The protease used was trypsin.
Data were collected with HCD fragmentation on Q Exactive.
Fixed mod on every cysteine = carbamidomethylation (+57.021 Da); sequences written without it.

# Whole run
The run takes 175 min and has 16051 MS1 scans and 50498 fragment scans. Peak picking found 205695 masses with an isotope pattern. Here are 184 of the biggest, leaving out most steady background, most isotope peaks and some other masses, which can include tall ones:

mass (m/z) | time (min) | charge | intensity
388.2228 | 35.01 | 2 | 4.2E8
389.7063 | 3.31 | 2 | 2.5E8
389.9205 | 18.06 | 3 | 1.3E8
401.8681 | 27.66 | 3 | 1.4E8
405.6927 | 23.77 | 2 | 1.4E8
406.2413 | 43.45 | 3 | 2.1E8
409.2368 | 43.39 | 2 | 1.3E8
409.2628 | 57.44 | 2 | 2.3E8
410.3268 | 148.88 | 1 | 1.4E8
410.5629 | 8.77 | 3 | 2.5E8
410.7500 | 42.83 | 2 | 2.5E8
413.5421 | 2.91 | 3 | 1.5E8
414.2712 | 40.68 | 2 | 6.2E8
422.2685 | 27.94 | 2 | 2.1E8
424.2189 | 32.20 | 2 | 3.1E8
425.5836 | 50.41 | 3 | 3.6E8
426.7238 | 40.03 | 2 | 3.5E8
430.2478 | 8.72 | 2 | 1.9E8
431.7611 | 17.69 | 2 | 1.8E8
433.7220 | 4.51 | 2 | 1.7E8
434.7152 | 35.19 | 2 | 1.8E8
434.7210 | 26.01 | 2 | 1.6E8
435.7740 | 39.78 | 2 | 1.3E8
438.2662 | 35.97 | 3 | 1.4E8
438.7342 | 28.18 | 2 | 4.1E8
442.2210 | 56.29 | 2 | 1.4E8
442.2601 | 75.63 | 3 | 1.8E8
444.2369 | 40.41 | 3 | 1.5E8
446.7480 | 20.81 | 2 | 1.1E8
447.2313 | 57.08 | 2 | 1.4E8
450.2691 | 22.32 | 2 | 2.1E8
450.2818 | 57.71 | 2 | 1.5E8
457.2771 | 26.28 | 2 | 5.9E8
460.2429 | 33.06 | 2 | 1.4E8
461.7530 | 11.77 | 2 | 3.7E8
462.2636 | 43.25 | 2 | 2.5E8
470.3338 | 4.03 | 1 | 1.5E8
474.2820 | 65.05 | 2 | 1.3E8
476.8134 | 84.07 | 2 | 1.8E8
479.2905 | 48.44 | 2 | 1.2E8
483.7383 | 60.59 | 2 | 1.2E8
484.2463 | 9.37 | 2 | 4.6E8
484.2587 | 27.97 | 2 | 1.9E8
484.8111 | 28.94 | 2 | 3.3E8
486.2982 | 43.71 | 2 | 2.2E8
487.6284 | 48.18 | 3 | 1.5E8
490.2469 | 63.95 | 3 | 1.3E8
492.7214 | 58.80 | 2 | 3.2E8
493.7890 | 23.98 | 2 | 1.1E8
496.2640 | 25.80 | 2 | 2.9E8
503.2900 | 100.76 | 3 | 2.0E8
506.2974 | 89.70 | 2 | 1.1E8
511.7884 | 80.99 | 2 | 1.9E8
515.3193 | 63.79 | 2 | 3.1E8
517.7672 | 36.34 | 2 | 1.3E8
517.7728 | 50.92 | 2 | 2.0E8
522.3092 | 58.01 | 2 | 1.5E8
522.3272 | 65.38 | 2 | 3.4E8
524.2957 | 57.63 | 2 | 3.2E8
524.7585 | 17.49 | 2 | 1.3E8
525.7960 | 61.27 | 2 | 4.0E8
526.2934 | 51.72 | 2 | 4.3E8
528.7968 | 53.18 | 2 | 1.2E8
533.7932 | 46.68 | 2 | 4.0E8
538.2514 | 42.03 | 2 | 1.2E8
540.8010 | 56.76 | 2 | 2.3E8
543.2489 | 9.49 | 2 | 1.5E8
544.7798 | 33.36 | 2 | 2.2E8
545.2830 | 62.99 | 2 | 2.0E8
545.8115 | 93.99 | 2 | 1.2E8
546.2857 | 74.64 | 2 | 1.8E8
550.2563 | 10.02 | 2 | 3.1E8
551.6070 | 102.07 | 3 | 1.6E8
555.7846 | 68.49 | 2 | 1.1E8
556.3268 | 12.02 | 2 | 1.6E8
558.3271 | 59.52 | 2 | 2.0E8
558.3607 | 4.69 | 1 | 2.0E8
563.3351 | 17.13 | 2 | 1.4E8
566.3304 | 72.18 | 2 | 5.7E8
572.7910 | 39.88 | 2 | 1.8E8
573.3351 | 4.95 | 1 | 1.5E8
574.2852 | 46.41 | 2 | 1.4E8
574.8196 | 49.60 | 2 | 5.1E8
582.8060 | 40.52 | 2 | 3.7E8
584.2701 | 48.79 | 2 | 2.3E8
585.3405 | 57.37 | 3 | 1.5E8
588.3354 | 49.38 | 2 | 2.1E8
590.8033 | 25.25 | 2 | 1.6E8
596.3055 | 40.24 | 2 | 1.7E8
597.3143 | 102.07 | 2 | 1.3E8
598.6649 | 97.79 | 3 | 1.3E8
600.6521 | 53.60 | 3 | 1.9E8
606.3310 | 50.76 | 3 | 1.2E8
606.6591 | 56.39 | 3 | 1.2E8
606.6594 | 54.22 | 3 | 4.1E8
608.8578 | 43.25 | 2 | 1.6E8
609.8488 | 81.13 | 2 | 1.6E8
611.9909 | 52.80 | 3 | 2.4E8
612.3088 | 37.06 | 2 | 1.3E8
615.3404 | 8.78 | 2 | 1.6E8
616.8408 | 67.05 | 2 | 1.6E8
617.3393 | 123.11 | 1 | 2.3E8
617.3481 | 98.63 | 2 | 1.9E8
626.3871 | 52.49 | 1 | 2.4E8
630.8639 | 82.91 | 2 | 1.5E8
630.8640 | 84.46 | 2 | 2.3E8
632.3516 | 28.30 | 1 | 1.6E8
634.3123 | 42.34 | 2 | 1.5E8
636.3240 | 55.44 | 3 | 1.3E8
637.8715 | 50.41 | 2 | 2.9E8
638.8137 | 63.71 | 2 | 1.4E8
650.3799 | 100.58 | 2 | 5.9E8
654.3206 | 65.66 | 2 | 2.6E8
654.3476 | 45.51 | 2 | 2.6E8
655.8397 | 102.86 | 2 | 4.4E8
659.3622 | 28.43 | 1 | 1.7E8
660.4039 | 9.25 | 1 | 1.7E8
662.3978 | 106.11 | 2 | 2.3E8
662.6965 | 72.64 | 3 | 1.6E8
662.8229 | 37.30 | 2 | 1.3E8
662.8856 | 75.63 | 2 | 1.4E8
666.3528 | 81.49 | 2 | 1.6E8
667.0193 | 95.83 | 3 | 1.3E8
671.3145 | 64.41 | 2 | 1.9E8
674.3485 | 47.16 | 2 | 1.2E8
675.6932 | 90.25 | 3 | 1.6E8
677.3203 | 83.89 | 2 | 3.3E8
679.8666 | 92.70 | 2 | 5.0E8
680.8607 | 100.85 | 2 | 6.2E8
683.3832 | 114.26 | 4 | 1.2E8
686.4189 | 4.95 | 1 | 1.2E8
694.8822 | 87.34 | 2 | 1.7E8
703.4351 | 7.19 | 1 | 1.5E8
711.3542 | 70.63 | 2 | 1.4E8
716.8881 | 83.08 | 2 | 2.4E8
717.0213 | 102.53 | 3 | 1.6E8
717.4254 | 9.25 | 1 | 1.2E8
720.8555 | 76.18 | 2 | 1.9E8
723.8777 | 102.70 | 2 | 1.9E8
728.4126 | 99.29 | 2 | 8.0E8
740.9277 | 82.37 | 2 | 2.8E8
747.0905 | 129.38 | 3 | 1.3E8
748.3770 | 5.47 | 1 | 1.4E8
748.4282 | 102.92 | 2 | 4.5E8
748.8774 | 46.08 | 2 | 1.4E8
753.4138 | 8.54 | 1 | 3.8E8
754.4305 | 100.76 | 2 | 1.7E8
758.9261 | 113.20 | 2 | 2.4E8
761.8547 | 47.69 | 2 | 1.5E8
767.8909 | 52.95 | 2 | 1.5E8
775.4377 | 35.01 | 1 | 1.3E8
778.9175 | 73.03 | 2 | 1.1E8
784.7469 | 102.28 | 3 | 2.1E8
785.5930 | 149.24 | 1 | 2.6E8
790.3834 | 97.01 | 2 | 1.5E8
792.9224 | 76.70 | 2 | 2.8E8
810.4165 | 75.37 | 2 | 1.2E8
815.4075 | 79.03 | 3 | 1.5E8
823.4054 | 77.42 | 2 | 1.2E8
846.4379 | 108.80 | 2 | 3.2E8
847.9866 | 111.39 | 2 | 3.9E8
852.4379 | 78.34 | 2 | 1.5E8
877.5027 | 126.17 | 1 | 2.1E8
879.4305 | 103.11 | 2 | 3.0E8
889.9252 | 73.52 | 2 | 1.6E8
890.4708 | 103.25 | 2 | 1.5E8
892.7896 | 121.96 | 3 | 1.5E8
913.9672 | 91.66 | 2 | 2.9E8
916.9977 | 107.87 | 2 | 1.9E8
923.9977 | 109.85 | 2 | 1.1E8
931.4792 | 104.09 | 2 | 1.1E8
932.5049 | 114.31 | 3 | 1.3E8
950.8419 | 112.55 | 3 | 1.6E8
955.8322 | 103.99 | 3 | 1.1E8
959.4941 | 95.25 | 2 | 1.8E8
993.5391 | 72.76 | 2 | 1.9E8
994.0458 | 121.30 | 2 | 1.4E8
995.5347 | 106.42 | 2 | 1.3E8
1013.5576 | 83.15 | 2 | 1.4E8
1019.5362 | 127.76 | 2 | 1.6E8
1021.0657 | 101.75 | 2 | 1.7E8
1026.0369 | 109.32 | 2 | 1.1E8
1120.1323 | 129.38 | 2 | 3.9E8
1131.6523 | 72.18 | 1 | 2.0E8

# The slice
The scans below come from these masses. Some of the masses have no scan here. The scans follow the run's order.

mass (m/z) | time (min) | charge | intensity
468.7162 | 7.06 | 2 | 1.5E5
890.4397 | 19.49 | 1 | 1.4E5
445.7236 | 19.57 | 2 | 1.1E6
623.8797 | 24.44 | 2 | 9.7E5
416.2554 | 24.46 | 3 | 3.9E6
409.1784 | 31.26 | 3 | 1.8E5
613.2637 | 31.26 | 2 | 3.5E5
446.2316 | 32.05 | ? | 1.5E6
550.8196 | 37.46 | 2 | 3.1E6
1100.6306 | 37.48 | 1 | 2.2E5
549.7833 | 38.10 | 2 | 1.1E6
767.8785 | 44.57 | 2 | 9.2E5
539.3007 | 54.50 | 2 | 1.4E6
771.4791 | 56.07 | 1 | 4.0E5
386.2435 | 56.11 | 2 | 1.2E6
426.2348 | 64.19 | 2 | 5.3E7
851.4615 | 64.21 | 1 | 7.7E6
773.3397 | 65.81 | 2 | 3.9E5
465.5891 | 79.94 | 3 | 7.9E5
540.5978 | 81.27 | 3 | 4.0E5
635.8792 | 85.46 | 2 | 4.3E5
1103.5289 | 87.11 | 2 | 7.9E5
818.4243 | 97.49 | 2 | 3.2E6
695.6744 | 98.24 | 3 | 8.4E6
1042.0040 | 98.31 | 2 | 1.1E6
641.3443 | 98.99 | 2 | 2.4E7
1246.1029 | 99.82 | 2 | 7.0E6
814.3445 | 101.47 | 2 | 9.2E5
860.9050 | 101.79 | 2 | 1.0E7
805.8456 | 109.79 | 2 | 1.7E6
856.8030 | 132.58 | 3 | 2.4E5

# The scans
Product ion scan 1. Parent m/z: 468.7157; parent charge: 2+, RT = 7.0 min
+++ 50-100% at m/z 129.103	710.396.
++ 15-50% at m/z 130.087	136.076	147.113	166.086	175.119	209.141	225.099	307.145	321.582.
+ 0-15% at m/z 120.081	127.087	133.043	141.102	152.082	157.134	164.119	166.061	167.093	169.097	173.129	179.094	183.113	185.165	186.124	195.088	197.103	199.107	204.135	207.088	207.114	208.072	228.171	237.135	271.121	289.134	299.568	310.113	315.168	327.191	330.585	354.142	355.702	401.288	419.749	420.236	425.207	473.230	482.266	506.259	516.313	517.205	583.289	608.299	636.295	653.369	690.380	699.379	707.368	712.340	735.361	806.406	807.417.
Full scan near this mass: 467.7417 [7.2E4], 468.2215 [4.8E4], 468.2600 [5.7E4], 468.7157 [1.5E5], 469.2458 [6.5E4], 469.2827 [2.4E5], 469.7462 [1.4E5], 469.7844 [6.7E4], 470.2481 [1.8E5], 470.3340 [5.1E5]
What it could be:
  SHEYLCK: 0.99
Fragment matches:
m/z 129.103: y1-H2O
m/z 130.087: y1-NH3
m/z 133.043: imm(C(cam))
m/z 136.076: imm(Y)
m/z 147.113: y1
m/z 197.103: a2
m/z 207.088: b2-H2O
m/z 225.099: b2
m/z 289.134: y2-H2O
m/z 307.145: y2
m/z 354.142: b3
m/z 425.207: y6++
m/z 517.205: b4
m/z 583.289: y4
m/z 712.340: y5

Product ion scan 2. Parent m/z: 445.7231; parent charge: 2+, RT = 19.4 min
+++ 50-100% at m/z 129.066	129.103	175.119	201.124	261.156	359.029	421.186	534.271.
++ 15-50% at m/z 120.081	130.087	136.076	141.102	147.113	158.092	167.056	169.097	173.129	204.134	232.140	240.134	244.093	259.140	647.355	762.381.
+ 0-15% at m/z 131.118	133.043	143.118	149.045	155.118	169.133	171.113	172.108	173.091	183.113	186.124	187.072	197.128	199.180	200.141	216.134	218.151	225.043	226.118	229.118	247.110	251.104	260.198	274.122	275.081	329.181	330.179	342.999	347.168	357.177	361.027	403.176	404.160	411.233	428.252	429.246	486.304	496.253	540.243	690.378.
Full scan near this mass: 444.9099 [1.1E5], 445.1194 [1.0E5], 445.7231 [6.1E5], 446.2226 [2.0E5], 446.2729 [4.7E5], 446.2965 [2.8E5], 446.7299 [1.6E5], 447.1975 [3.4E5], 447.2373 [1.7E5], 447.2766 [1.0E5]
What it could be:
  GADLICGGK: 0.99
Fragment matches:
m/z 129.066: b2
m/z 129.103: y1-H2O
m/z 130.087: y1-NH3
m/z 133.043: imm(C(cam))
m/z 147.113: y1
m/z 186.124: y2-H2O
m/z 204.134: y2
m/z 244.093: b3
m/z 261.156: y3
m/z 275.081: internal CGG
m/z 329.181: a4
m/z 357.177: b4
m/z 403.176: y4-H2O
m/z 404.160: y4-NH3
m/z 421.186: y4
m/z 534.271: y5
m/z 647.355: y6
m/z 762.381: y7

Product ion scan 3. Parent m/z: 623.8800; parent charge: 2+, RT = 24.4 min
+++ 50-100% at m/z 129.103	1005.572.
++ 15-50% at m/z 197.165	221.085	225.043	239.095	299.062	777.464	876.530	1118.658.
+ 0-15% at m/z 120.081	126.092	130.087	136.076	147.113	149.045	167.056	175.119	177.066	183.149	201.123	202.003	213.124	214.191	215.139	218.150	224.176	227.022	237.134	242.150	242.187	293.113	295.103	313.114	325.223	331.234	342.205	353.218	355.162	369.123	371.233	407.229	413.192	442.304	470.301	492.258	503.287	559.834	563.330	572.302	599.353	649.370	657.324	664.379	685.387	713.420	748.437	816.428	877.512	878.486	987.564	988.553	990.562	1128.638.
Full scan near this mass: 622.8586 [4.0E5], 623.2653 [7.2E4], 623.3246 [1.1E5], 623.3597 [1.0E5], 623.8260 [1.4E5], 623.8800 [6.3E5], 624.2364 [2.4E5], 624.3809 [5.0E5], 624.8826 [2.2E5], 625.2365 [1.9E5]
What it could be:
  KIEVITRPYK: 0.99
Fragment matches:
m/z 129.103: y1-H2O
m/z 130.087: y1-NH3
m/z 136.076: imm(Y)
m/z 147.113: y1
m/z 214.191: a2
m/z 224.176: b2-H2O
m/z 242.187: b2
m/z 342.205: internal IEV
m/z 353.218: b3-H2O
m/z 371.233: b3
m/z 407.229: y3
m/z 442.304: a4
m/z 470.301: b4
m/z 503.287: y8++
m/z 559.834: y9++
m/z 563.330: y4
m/z 664.379: y5
m/z 777.464: y6
m/z 876.530: y7
m/z 987.564: y8-H2O
m/z 988.553: y8-NH3
m/z 1005.572: y8
m/z 1118.658: y9

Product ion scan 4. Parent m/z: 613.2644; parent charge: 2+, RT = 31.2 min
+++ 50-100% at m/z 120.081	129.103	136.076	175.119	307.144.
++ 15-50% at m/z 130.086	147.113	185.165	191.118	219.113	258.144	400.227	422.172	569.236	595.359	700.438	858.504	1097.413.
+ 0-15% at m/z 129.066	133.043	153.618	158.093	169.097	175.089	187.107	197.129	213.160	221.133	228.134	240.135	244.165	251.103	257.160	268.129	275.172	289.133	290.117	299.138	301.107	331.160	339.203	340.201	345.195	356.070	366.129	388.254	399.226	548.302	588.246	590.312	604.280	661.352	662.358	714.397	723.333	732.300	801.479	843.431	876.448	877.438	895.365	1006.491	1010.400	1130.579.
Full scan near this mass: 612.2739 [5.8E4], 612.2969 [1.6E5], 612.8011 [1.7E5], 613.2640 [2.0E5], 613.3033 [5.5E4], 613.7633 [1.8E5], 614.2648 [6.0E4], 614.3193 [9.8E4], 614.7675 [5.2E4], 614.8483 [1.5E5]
What it could be:
  KSDYYFDCK: 0.99
Fragment matches:
m/z 120.081: imm(F)
m/z 129.103: y1-H2O
m/z 130.086: y1-NH3
m/z 133.043: imm(C(cam))
m/z 136.076: imm(Y)
m/z 147.113: y1
m/z 289.133: y2-H2O
m/z 290.117: y2-NH3
m/z 307.144: y2
m/z 331.160: b3
m/z 366.129: internal SDY
m/z 422.172: y3
m/z 569.236: y4
m/z 732.300: y5
m/z 895.365: y6
m/z 1010.400: y7
m/z 1097.413: y8

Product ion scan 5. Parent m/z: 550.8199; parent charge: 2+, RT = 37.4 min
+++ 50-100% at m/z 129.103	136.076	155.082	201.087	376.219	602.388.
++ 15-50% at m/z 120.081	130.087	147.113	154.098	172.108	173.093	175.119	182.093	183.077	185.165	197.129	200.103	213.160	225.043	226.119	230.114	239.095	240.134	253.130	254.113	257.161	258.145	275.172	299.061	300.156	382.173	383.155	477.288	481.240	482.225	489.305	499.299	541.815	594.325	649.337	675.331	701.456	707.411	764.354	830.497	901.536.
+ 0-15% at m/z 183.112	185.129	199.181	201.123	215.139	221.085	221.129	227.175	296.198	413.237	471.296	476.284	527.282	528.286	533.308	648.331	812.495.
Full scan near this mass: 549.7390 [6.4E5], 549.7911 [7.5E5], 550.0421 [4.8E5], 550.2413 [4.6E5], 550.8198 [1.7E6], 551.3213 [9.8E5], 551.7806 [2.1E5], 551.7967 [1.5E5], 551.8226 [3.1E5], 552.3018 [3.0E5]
What it could be:
  QAAEVLLTQK: 0.99
Fragment matches:
m/z 129.103: y1-H2O
m/z 130.087: y1-NH3
m/z 147.113: y1
m/z 172.108: a2
m/z 173.093: internal AE-CO
m/z 182.093: b2-H2O
m/z 183.077: b2-NH3
m/z 185.165: internal VL-CO
m/z 197.129: internal LT-H2O
m/z 199.181: internal LL-CO
m/z 200.103: b2
m/z 201.087: internal AE
m/z 213.160: internal VL
m/z 215.139: internal LT
m/z 227.175: internal LL
m/z 230.114: internal TQ
m/z 253.130: b3-H2O
m/z 254.113: b3-NH3
m/z 257.161: y2-H2O
m/z 258.145: y2-NH3
m/z 275.172: y2
m/z 300.156: internal AEV
m/z 376.219: y3
m/z 382.173: b4-H2O
m/z 383.155: b4-NH3
m/z 413.237: internal AEVL
m/z 471.296: y4-H2O
m/z 481.240: b5-H2O
m/z 482.225: b5-NH3
m/z 489.305: y4
m/z 541.815: precursor-H2O++
m/z 594.325: b6-H2O
m/z 602.388: y5
m/z 701.456: y6
m/z 707.411: b7-H2O
m/z 812.495: y7-H2O
m/z 830.497: y7
m/z 901.536: y8

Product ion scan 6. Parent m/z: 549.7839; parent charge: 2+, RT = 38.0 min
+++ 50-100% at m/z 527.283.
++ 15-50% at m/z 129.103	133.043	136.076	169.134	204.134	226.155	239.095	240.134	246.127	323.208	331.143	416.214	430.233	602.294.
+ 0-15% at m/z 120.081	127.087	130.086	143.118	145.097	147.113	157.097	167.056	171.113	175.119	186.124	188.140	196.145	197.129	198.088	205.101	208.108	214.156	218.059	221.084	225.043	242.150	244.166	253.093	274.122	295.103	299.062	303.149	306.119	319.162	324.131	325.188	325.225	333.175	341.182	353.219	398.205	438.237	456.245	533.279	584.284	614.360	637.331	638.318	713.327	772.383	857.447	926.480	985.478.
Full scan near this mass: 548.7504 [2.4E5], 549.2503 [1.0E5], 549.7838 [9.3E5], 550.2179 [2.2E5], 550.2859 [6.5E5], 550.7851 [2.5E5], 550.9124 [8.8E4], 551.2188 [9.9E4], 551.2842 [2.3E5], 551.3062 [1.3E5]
What it could be:
  HDAFLVPDGK: 0.98
Fragment matches:
m/z 120.081: imm(F)
m/z 129.103: y1-H2O
m/z 130.086: y1-NH3
m/z 147.113: y1
m/z 186.124: y2-H2O
m/z 204.134: y2
m/z 253.093: b2
m/z 306.119: b3-H2O
m/z 319.162: y3
m/z 324.131: b3
m/z 333.175: b6-H2O++
m/z 398.205: y4-H2O
m/z 416.214: y4
m/z 584.284: b5

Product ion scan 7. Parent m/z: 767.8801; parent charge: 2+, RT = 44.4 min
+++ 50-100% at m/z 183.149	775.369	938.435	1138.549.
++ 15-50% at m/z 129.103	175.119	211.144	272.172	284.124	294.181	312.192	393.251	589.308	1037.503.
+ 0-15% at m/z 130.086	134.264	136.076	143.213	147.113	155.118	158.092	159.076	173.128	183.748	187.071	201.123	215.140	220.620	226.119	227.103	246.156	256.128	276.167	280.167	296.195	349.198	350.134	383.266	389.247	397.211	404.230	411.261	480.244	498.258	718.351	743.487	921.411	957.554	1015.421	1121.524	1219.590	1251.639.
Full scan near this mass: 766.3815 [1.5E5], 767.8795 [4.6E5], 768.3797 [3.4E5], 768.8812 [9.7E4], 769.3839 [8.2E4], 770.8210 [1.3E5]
What it could be:
  GEPLTVYGQ[Deamidated]GQQTR: 0.98
Fragment matches:
m/z 136.076: imm(Y)
m/z 158.092: y1-NH3
m/z 159.076: a2
m/z 173.128: internal TV-CO
m/z 175.119: y1
m/z 183.149: internal PL-CO
m/z 187.071: b2
m/z 201.123: internal TV
m/z 211.144: internal PL
m/z 215.140: internal LT
m/z 227.103: internal EP
m/z 256.128: a3
m/z 276.167: y2
m/z 284.124: b3
m/z 294.181: internal PLT-H2O
m/z 312.192: internal PLT
m/z 350.134: internal YGQ[Deamidated]
m/z 397.211: b4
m/z 404.230: y3
m/z 411.261: internal PLTV
m/z 480.244: b5-H2O
m/z 498.258: b5
m/z 589.308: y5
m/z 718.351: y6
m/z 775.369: y7
m/z 921.411: y8-NH3
m/z 938.435: y8
m/z 1037.503: y9
m/z 1121.524: y10-NH3
m/z 1138.549: y10
m/z 1251.639: y11

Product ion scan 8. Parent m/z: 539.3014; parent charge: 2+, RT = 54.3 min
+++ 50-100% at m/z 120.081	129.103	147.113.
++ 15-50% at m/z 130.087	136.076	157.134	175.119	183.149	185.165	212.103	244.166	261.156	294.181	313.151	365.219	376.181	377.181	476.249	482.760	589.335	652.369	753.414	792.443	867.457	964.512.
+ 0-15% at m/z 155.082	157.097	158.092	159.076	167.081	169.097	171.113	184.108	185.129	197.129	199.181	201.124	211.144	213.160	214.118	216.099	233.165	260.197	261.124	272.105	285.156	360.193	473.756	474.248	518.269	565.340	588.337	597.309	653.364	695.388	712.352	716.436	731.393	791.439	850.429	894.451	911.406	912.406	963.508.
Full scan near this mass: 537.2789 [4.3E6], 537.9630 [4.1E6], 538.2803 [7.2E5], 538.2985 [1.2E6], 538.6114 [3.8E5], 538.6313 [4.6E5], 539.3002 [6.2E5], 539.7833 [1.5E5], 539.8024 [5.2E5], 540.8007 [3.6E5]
What it could be:
  LPNTSSIAFK: 0.99
Fragment matches:
m/z 120.081: imm(F)
m/z 129.103: y1-H2O
m/z 130.087: y1-NH3
m/z 147.113: y1
m/z 183.149: a2
m/z 211.144: b2
m/z 294.181: y2
m/z 313.151: internal PNT
m/z 365.219: y3
m/z 473.756: y9-H2O++
m/z 474.248: y9-NH3++
m/z 482.760: y9++
m/z 565.340: y5
m/z 652.369: y6
m/z 753.414: y7
m/z 850.429: y8-NH3
m/z 867.457: y8
m/z 964.512: y9

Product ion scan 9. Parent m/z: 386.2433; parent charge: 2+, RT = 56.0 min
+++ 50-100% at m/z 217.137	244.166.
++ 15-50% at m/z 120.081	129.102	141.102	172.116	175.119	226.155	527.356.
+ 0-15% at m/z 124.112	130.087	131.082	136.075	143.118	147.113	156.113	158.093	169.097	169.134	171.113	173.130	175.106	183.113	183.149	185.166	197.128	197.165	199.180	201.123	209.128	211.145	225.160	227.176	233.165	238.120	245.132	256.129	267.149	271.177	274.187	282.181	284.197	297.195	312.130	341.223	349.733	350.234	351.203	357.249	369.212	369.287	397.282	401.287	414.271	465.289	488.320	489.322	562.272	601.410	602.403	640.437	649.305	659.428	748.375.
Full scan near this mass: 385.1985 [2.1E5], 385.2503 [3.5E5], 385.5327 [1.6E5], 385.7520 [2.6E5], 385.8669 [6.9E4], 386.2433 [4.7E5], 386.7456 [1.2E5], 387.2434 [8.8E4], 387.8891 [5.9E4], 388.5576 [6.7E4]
What it could be:
  MIIGIPK: 0.99
Fragment matches:
m/z 129.102: y1-H2O
m/z 130.087: y1-NH3
m/z 143.118: internal IG-CO
m/z 147.113: y1
m/z 171.113: internal IG
m/z 183.149: internal IP-CO
m/z 199.180: internal II-CO
m/z 211.145: internal IP
m/z 217.137: a2
m/z 226.155: y2-H2O
m/z 227.176: internal II
m/z 244.166: y2
m/z 245.132: b2
m/z 284.197: internal IIG
m/z 357.249: y3
m/z 397.282: internal IIGI
m/z 414.271: y4
m/z 527.356: y5
m/z 640.437: y6

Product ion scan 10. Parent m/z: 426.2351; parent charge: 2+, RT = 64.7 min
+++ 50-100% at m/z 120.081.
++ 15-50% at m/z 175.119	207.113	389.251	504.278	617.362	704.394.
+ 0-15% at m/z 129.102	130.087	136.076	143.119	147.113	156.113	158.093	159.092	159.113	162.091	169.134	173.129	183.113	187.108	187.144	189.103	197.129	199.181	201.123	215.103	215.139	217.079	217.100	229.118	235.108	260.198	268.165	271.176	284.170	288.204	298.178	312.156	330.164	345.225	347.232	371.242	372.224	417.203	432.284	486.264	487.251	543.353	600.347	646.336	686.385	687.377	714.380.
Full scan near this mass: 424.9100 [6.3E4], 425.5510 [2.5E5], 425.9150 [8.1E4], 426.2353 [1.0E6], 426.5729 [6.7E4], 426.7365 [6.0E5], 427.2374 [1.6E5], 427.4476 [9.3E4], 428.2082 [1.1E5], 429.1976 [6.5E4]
What it could be:
  FSIDTLR: 0.98
Fragment matches:
m/z 120.081: imm(F)
m/z 158.093: y1-NH3
m/z 173.129: internal SI-CO
m/z 175.119: y1
m/z 183.113: internal SI-H2O
m/z 187.144: internal TL-CO
m/z 197.129: internal TL-H2O
m/z 201.123: internal SI
m/z 207.113: a2
m/z 215.139: internal TL
m/z 217.100: b2-H2O
m/z 229.118: internal ID
m/z 235.108: b2
m/z 271.176: y2-NH3
m/z 288.204: y2
m/z 312.156: internal IDT-H2O
m/z 330.164: internal IDT
m/z 371.242: y3-H2O
m/z 372.224: y3-NH3
m/z 389.251: y3
m/z 486.264: y4-H2O
m/z 487.251: y4-NH3
m/z 504.278: y4
m/z 617.362: y5
m/z 686.385: y6-H2O
m/z 704.394: y6

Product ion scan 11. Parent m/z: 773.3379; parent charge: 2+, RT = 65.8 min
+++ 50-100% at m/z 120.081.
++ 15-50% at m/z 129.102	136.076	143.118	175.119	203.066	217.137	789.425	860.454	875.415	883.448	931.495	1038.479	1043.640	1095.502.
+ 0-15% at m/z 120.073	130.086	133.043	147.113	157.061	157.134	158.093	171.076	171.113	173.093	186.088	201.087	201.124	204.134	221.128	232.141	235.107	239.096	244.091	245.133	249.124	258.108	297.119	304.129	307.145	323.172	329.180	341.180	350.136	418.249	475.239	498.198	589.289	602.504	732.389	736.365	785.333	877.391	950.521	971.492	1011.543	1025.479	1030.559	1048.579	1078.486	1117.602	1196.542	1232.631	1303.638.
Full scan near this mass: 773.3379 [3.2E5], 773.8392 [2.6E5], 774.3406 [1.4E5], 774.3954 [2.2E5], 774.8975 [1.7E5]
What it could be:
  SDFTGYTGQNWNR: 0.98
Fragment matches:
m/z 120.081: imm(F)
m/z 136.076: imm(Y)
m/z 158.093: y1-NH3
m/z 175.119: y1
m/z 203.066: b2
m/z 350.136: b3
m/z 475.239: y3
m/z 589.289: y4
m/z 875.415: y7
m/z 1038.479: y8
m/z 1078.486: y9-NH3
m/z 1095.502: y9
m/z 1196.542: y10

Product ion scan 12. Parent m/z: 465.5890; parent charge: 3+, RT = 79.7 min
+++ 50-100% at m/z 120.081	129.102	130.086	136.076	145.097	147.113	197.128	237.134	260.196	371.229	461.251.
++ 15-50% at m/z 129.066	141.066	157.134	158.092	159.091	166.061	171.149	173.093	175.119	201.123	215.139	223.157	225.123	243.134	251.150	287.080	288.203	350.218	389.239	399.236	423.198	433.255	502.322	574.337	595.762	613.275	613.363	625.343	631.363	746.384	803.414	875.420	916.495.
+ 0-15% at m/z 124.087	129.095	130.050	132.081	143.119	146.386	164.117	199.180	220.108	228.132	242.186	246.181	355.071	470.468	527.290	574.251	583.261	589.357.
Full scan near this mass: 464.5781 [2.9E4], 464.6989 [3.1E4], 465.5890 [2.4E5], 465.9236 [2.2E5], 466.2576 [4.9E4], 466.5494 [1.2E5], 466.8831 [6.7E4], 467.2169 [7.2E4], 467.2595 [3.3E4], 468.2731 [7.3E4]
What it could be:
  ELVHLGDELELK: 0.99
Fragment matches:
m/z 129.102: y1-H2O
m/z 130.086: y1-NH3
m/z 147.113: y1
m/z 215.139: a2
m/z 225.123: b2-H2O
m/z 242.186: y2-H2O
m/z 243.134: b2
m/z 260.196: y2
m/z 350.218: internal LVH
m/z 371.229: y3-H2O
m/z 389.239: y3
m/z 423.198: internal HLGD
m/z 461.251: b4-H2O
m/z 502.322: y4
m/z 527.290: y9++
m/z 574.337: b5-H2O
m/z 613.363: y5-H2O
m/z 631.363: y5
m/z 746.384: y6
m/z 803.414: y7
m/z 875.420: b8-H2O
m/z 916.495: y8

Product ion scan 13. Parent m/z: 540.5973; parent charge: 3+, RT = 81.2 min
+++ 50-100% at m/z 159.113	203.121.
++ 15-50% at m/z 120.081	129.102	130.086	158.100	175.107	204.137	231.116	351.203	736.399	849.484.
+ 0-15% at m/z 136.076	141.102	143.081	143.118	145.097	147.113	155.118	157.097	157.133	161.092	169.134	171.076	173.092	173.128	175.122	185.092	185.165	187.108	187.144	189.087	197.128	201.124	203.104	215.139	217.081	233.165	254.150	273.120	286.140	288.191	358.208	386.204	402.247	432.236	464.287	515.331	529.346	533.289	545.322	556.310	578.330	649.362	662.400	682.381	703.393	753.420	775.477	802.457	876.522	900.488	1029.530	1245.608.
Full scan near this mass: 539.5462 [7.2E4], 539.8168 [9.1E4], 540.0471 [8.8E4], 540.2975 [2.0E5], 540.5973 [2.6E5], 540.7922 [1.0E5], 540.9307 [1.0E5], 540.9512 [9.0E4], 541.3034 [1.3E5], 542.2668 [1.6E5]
What it could be:
  SVSTDTEFAHLAWR: 0.99
Fragment matches:
m/z 120.081: imm(F)
m/z 159.113: a2
m/z 175.122: y1
m/z 187.108: b2
m/z 432.236: y3
m/z 545.322: y4
m/z 682.381: y5
m/z 736.399: y6-NH3
m/z 753.420: y6
m/z 900.488: y7
m/z 1029.530: y8
m/z 1245.608: y10

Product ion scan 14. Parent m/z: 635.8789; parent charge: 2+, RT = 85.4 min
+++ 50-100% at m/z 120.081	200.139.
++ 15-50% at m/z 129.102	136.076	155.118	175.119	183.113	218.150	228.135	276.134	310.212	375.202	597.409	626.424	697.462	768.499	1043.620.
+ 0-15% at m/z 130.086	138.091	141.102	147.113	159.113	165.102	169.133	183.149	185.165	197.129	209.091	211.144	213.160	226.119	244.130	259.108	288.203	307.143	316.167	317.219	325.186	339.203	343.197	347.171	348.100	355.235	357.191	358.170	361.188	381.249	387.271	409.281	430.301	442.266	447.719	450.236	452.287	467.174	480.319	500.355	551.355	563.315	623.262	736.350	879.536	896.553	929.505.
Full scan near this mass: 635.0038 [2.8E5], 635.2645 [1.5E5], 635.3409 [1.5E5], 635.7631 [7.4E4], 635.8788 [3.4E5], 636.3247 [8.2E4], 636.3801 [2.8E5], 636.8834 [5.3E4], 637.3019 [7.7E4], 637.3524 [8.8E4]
What it could be:
  NLFQAAPVLVAK: 0.99
Fragment matches:
m/z 120.081: imm(F)
m/z 129.102: y1-H2O
m/z 130.086: y1-NH3
m/z 147.113: y1
m/z 169.133: internal PV-CO
m/z 185.165: internal VL-CO
m/z 197.129: internal PV
m/z 200.139: a2
m/z 213.160: internal VL
m/z 218.150: y2
m/z 228.135: b2
m/z 276.134: internal FQ
m/z 310.212: internal PVL
m/z 317.219: y3
m/z 339.203: internal AAPV
m/z 347.171: internal FQA
m/z 357.191: b3-H2O
m/z 375.202: b3
m/z 381.249: internal APVL
m/z 409.281: internal PVLV
m/z 430.301: y4
m/z 480.319: internal PVLVA
m/z 626.424: y6
m/z 697.462: y7
m/z 768.499: y8
m/z 879.536: y9-NH3
m/z 896.553: y9
m/z 1043.620: y10

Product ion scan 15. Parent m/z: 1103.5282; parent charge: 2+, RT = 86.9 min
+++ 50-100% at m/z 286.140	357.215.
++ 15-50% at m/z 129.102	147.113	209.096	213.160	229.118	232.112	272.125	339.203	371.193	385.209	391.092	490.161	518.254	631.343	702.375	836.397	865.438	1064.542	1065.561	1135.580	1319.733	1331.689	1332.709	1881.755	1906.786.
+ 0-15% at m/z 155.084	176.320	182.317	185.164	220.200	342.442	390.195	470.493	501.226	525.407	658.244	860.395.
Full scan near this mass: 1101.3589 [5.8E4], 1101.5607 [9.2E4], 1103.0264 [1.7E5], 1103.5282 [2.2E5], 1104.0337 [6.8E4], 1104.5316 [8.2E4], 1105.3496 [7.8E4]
What it could be:
  IDGVVCDDPVAAQYALQNEK via the M+1 peak: 0.99
Fragment matches:
m/z 129.102: y1-H2O
m/z 147.113: y1
m/z 229.118: b2
m/z 272.125: internal DGV
m/z 286.140: b3
m/z 339.203: internal PVAA
m/z 357.215: a4
m/z 371.193: internal DGVV
m/z 385.209: b4
m/z 390.195: y3
m/z 391.092: internal CDD
m/z 490.161: internal VCDD
m/z 501.226: y4-NH3
m/z 518.254: y4
m/z 631.343: y5
m/z 702.375: y6
m/z 865.438: y7
m/z 1064.542: y9
m/z 1135.580: y10
m/z 1331.689: y12

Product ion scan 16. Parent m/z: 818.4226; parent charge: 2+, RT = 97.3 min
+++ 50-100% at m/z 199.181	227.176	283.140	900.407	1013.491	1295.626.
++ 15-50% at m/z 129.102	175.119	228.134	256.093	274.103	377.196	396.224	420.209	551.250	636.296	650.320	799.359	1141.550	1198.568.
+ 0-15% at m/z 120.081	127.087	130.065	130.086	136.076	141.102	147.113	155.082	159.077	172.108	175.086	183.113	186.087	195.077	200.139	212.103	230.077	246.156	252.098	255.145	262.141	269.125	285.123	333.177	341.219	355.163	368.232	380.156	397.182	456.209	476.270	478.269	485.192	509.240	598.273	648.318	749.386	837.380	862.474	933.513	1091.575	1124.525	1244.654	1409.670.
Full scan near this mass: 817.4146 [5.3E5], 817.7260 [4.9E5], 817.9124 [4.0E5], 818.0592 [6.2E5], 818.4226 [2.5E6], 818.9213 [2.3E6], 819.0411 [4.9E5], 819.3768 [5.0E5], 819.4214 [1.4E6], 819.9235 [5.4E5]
What it could be:
  LLNPGQITFCVM[Oxidation]AR: 0.99
Fragment matches:
m/z 120.081: imm(F)
m/z 127.087: internal PG-CO
m/z 155.082: internal PG
m/z 175.119: y1
m/z 186.087: internal GQ
m/z 199.181: a2
m/z 200.139: internal LN-CO
m/z 212.103: internal NP
m/z 227.176: b2
m/z 228.134: internal LN
m/z 246.156: y2
m/z 269.125: internal NPG
m/z 283.140: internal PGQ
m/z 341.219: b3
m/z 396.224: internal PGQI
m/z 397.182: internal NPGQ
m/z 478.269: b5-NH3
m/z 648.318: y11++
m/z 799.359: y6
m/z 900.407: y7
m/z 1013.491: y8
m/z 1124.525: y9-NH3
m/z 1141.550: y9
m/z 1198.568: y10
m/z 1295.626: y11
m/z 1409.670: y12

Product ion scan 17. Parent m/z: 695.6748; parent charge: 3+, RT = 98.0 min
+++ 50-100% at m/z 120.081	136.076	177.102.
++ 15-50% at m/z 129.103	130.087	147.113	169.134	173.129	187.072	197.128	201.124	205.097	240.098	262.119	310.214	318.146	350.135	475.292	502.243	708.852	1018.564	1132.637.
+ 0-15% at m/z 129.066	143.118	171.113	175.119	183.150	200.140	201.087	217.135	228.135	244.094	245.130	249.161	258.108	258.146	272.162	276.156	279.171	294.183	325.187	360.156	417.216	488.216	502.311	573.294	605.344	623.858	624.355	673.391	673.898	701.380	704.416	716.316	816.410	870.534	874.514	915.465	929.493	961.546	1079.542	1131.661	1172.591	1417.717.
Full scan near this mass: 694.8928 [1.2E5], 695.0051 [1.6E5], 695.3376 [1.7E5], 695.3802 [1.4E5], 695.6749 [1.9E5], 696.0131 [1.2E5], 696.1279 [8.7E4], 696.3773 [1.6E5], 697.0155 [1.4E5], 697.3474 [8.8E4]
What it could be:
  GFGEYIPFDQIDKAPEEK via the M+2 peak: 0.99
Fragment matches:
m/z 120.081: imm(F)
m/z 129.103: y1-H2O
m/z 130.087: y1-NH3
m/z 136.076: imm(Y)
m/z 147.113: y1
m/z 177.102: a2
m/z 205.097: b2
m/z 258.146: y2-H2O
m/z 262.119: b3
m/z 276.156: y2
m/z 350.135: internal GEY
m/z 360.156: internal PFD
m/z 488.216: internal PFDQ
m/z 502.243: y4
m/z 573.294: y5
m/z 701.380: y6
m/z 708.852: y12++
m/z 816.410: y7
m/z 929.493: y8
m/z 1172.591: y10

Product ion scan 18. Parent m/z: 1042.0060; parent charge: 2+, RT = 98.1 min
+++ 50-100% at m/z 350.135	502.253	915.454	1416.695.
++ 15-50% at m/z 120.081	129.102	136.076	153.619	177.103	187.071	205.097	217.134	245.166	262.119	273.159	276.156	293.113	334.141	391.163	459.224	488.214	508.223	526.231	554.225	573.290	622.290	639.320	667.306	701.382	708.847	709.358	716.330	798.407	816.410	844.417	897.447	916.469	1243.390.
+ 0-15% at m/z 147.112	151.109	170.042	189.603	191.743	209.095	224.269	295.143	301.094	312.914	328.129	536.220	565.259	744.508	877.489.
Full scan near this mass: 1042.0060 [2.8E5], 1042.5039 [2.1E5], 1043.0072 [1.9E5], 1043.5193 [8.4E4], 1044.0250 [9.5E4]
What it could be:
  GFGEYIPFDQIDKAPEEK: 0.99
Fragment matches:
m/z 120.081: imm(F)
m/z 129.102: y1-H2O
m/z 136.076: imm(Y)
m/z 147.112: y1
m/z 177.103: a2
m/z 187.071: internal GE
m/z 205.097: b2
m/z 262.119: b3
m/z 276.156: y2
m/z 293.113: internal EY
m/z 334.141: internal FGE
m/z 350.135: internal GEY
m/z 391.163: b4
m/z 488.214: internal PFDQ
m/z 502.253: y4
m/z 526.231: a5
m/z 536.220: b5-H2O
m/z 554.225: b5
m/z 573.290: y5
m/z 667.306: b6
m/z 701.382: y6
m/z 708.847: y12++
m/z 716.330: internal PFDQID
m/z 798.407: y7-H2O
m/z 816.410: y7
m/z 1416.695: y12

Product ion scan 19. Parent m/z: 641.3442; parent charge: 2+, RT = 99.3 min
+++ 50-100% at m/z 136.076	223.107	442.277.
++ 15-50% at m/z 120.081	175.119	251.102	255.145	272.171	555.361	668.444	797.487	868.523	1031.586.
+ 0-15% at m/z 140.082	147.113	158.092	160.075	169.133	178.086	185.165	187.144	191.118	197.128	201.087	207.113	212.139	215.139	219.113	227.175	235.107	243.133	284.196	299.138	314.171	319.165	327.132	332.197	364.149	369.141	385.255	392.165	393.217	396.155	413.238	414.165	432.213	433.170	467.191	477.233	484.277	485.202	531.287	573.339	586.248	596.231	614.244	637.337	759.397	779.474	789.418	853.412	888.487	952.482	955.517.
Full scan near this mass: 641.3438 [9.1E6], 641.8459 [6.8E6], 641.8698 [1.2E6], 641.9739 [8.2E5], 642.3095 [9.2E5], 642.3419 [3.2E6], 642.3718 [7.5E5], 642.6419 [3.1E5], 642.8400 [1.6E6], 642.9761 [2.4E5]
What it could be:
  TYYADLLGIPR: 0.85
Fragment matches:
m/z 136.076: imm(Y)
m/z 158.092: y1-NH3
m/z 175.119: y1
m/z 255.145: y2-NH3
m/z 272.171: y2
m/z 284.196: internal LLG
m/z 385.255: y3
m/z 413.238: internal ADLL
m/z 442.277: y4
m/z 555.361: y5
m/z 586.248: a5
m/z 596.231: b5-H2O
m/z 614.244: b5
m/z 668.444: y6

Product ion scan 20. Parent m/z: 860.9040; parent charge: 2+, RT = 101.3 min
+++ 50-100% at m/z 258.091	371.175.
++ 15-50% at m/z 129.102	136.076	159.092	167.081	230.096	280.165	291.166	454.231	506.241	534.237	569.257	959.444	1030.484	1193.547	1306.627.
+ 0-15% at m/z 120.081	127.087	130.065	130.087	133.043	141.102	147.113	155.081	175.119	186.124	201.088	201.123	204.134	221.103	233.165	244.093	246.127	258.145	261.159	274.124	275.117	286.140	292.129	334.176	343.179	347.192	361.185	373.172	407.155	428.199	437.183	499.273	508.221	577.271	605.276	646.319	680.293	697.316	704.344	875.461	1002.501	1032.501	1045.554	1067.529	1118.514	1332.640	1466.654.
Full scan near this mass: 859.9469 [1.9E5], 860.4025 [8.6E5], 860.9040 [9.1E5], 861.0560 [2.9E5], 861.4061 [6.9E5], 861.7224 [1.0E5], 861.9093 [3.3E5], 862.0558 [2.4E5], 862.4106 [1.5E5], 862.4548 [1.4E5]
What it could be:
  GVPCLYAVYQDYSGK via the M+1 peak: 0.90
Fragment matches:
m/z 129.102: a2
m/z 130.087: y1-NH3
m/z 133.043: imm(C(cam))
m/z 136.076: imm(Y)
m/z 147.113: y1
m/z 186.124: y2-H2O
m/z 204.134: y2
m/z 291.166: y3
m/z 334.176: internal YAV
m/z 371.175: internal PCL
m/z 407.155: internal YQD
m/z 437.183: internal CLY
m/z 454.231: y4
m/z 508.221: internal CLYA
m/z 534.237: internal PCLY
m/z 569.257: y5
m/z 605.276: internal PCLYA
m/z 680.293: y6-NH3
m/z 697.316: y6
m/z 704.344: internal PCLYAV
m/z 959.444: y8
m/z 1030.484: y9
m/z 1193.547: y10
m/z 1306.627: y11
m/z 1466.654: y12

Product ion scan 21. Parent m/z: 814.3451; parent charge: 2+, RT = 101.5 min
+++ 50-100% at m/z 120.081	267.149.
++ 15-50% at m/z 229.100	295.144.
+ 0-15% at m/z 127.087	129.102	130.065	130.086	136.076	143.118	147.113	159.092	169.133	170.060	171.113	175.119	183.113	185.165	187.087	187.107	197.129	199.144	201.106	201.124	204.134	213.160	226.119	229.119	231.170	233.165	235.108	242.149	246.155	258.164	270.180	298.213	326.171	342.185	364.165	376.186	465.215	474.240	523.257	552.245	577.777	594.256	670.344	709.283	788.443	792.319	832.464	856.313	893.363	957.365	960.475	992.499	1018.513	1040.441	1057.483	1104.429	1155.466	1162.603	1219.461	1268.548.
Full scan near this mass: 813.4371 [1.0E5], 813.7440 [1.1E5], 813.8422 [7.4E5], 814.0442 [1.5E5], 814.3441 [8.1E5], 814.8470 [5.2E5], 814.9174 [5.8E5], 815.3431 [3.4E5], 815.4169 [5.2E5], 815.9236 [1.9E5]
What it could be:
  FFLDFTM[Oxidation]DETCGK via the M+1 peak: 0.99
Fragment matches:
m/z 120.081: imm(F)
m/z 129.102: y1-H2O
m/z 130.086: y1-NH3
m/z 147.113: y1
m/z 187.107: y2-NH3
m/z 201.124: internal LD-CO
m/z 204.134: y2
m/z 229.119: internal LD
m/z 267.149: a2
m/z 295.144: b2
m/z 364.165: y3
m/z 376.186: internal FLD
m/z 465.215: y4
m/z 523.257: b4
m/z 594.256: y5
m/z 709.283: y6
m/z 792.319: y7-CH4SO
m/z 856.313: y7
m/z 893.363: y8-CH4SO
m/z 957.365: y8
m/z 1040.441: y9-CH4SO
m/z 1104.429: y9
m/z 1155.466: y10-CH4SO
m/z 1219.461: y10
m/z 1268.548: y11-CH4SO

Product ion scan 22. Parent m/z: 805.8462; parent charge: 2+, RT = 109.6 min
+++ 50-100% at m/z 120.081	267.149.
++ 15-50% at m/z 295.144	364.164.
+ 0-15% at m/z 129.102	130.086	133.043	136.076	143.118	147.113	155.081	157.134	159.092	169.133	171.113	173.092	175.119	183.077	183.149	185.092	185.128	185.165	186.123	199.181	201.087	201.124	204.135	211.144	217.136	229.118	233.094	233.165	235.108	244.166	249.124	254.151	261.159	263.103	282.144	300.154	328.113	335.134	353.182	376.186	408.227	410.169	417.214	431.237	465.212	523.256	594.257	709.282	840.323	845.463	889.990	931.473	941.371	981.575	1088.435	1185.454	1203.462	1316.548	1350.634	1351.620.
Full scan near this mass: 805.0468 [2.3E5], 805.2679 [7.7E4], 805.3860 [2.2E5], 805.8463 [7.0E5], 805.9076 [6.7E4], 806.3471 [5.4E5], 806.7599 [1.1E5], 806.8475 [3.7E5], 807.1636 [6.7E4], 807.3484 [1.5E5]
What it could be:
  FFLDFTMDETCGK: 0.99
Fragment matches:
m/z 120.081: imm(F)
m/z 129.102: y1-H2O
m/z 130.086: y1-NH3
m/z 133.043: imm(C(cam))
m/z 147.113: y1
m/z 186.123: y2-H2O
m/z 201.124: internal LD-CO
m/z 204.135: y2
m/z 229.118: internal LD
m/z 233.094: internal TM
m/z 233.165: internal FL-CO
m/z 235.108: internal DF-CO
m/z 249.124: internal FT
m/z 261.159: internal FL
m/z 263.103: internal DF
m/z 267.149: a2
m/z 295.144: b2
m/z 364.164: y3
m/z 376.186: internal FLD
m/z 408.227: b3
m/z 465.212: y4
m/z 523.256: b4
m/z 594.257: y5
m/z 709.282: y6
m/z 840.323: y7
m/z 941.371: y8
m/z 1088.435: y9
m/z 1185.454: y10-H2O
m/z 1203.462: y10
m/z 1316.548: y11

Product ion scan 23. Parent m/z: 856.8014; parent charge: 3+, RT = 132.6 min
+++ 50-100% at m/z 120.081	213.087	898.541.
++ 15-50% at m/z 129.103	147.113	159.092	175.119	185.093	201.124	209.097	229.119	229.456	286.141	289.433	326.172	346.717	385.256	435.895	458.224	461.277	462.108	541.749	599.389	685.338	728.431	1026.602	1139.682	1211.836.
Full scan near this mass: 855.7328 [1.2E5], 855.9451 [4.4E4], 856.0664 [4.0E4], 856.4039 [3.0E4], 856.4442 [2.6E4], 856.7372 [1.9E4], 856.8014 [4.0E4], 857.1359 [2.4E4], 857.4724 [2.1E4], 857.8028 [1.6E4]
What it could be:
  DIGATPAPMNSFLIIQGLETLPLR via the M+1 peak: 0.85
Fragment matches:
m/z 120.081: imm(F)
m/z 175.119: y1
m/z 201.124: a2
m/z 229.119: b2
m/z 286.141: b3
m/z 385.256: y3
m/z 458.224: b5
m/z 461.277: internal SFLI
m/z 599.389: y5
m/z 728.431: y6
m/z 898.541: y8
m/z 1026.602: y9
m/z 1139.682: y10

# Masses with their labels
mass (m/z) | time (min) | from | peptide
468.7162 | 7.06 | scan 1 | SHEYLCK
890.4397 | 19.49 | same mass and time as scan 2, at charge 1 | GADLICGGK
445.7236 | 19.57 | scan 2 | GADLICGGK
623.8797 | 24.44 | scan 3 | KIEVITRPYK
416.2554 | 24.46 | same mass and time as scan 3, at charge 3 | KIEVITRPYK
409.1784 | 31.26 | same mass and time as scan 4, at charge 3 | KSDYYFDCK
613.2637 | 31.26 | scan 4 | KSDYYFDCK
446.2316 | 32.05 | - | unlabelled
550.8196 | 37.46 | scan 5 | QAAEVLLTQK
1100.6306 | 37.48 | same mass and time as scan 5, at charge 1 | QAAEVLLTQK
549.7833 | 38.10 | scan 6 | HDAFLVPDGK
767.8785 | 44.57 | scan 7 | GEPLTVYGQ[Deamidated]GQQTR
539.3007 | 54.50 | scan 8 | LPNTSSIAFK
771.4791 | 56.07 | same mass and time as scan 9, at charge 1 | MIIGIPK
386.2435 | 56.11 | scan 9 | MIIGIPK
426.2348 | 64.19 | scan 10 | FSIDTLR
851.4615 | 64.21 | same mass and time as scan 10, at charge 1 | FSIDTLR
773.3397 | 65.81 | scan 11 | SDFTGYTGQNWNR
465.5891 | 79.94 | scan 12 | ELVHLGDELELK
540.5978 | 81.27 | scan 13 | SVSTDTEFAHLAWR
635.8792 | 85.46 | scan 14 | NLFQAAPVLVAK
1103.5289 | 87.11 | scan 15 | IDGVVCDDPVAAQYALQNEK via the M+1 peak
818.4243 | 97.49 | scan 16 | LLNPGQITFCVM[Oxidation]AR
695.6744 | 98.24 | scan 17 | GFGEYIPFDQIDKAPEEK via the M+2 peak
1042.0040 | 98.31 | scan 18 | GFGEYIPFDQIDKAPEEK
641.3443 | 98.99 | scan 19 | TYYADLLGIPR
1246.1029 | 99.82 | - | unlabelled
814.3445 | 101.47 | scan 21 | FFLDFTM[Oxidation]DETCGK via the M+1 peak
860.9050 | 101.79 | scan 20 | GVPCLYAVYQDYSGK via the M+1 peak
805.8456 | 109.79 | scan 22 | FFLDFTMDETCGK
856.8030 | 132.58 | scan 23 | DIGATPAPMNSFLIIQGLETLPLR via the M+1 peak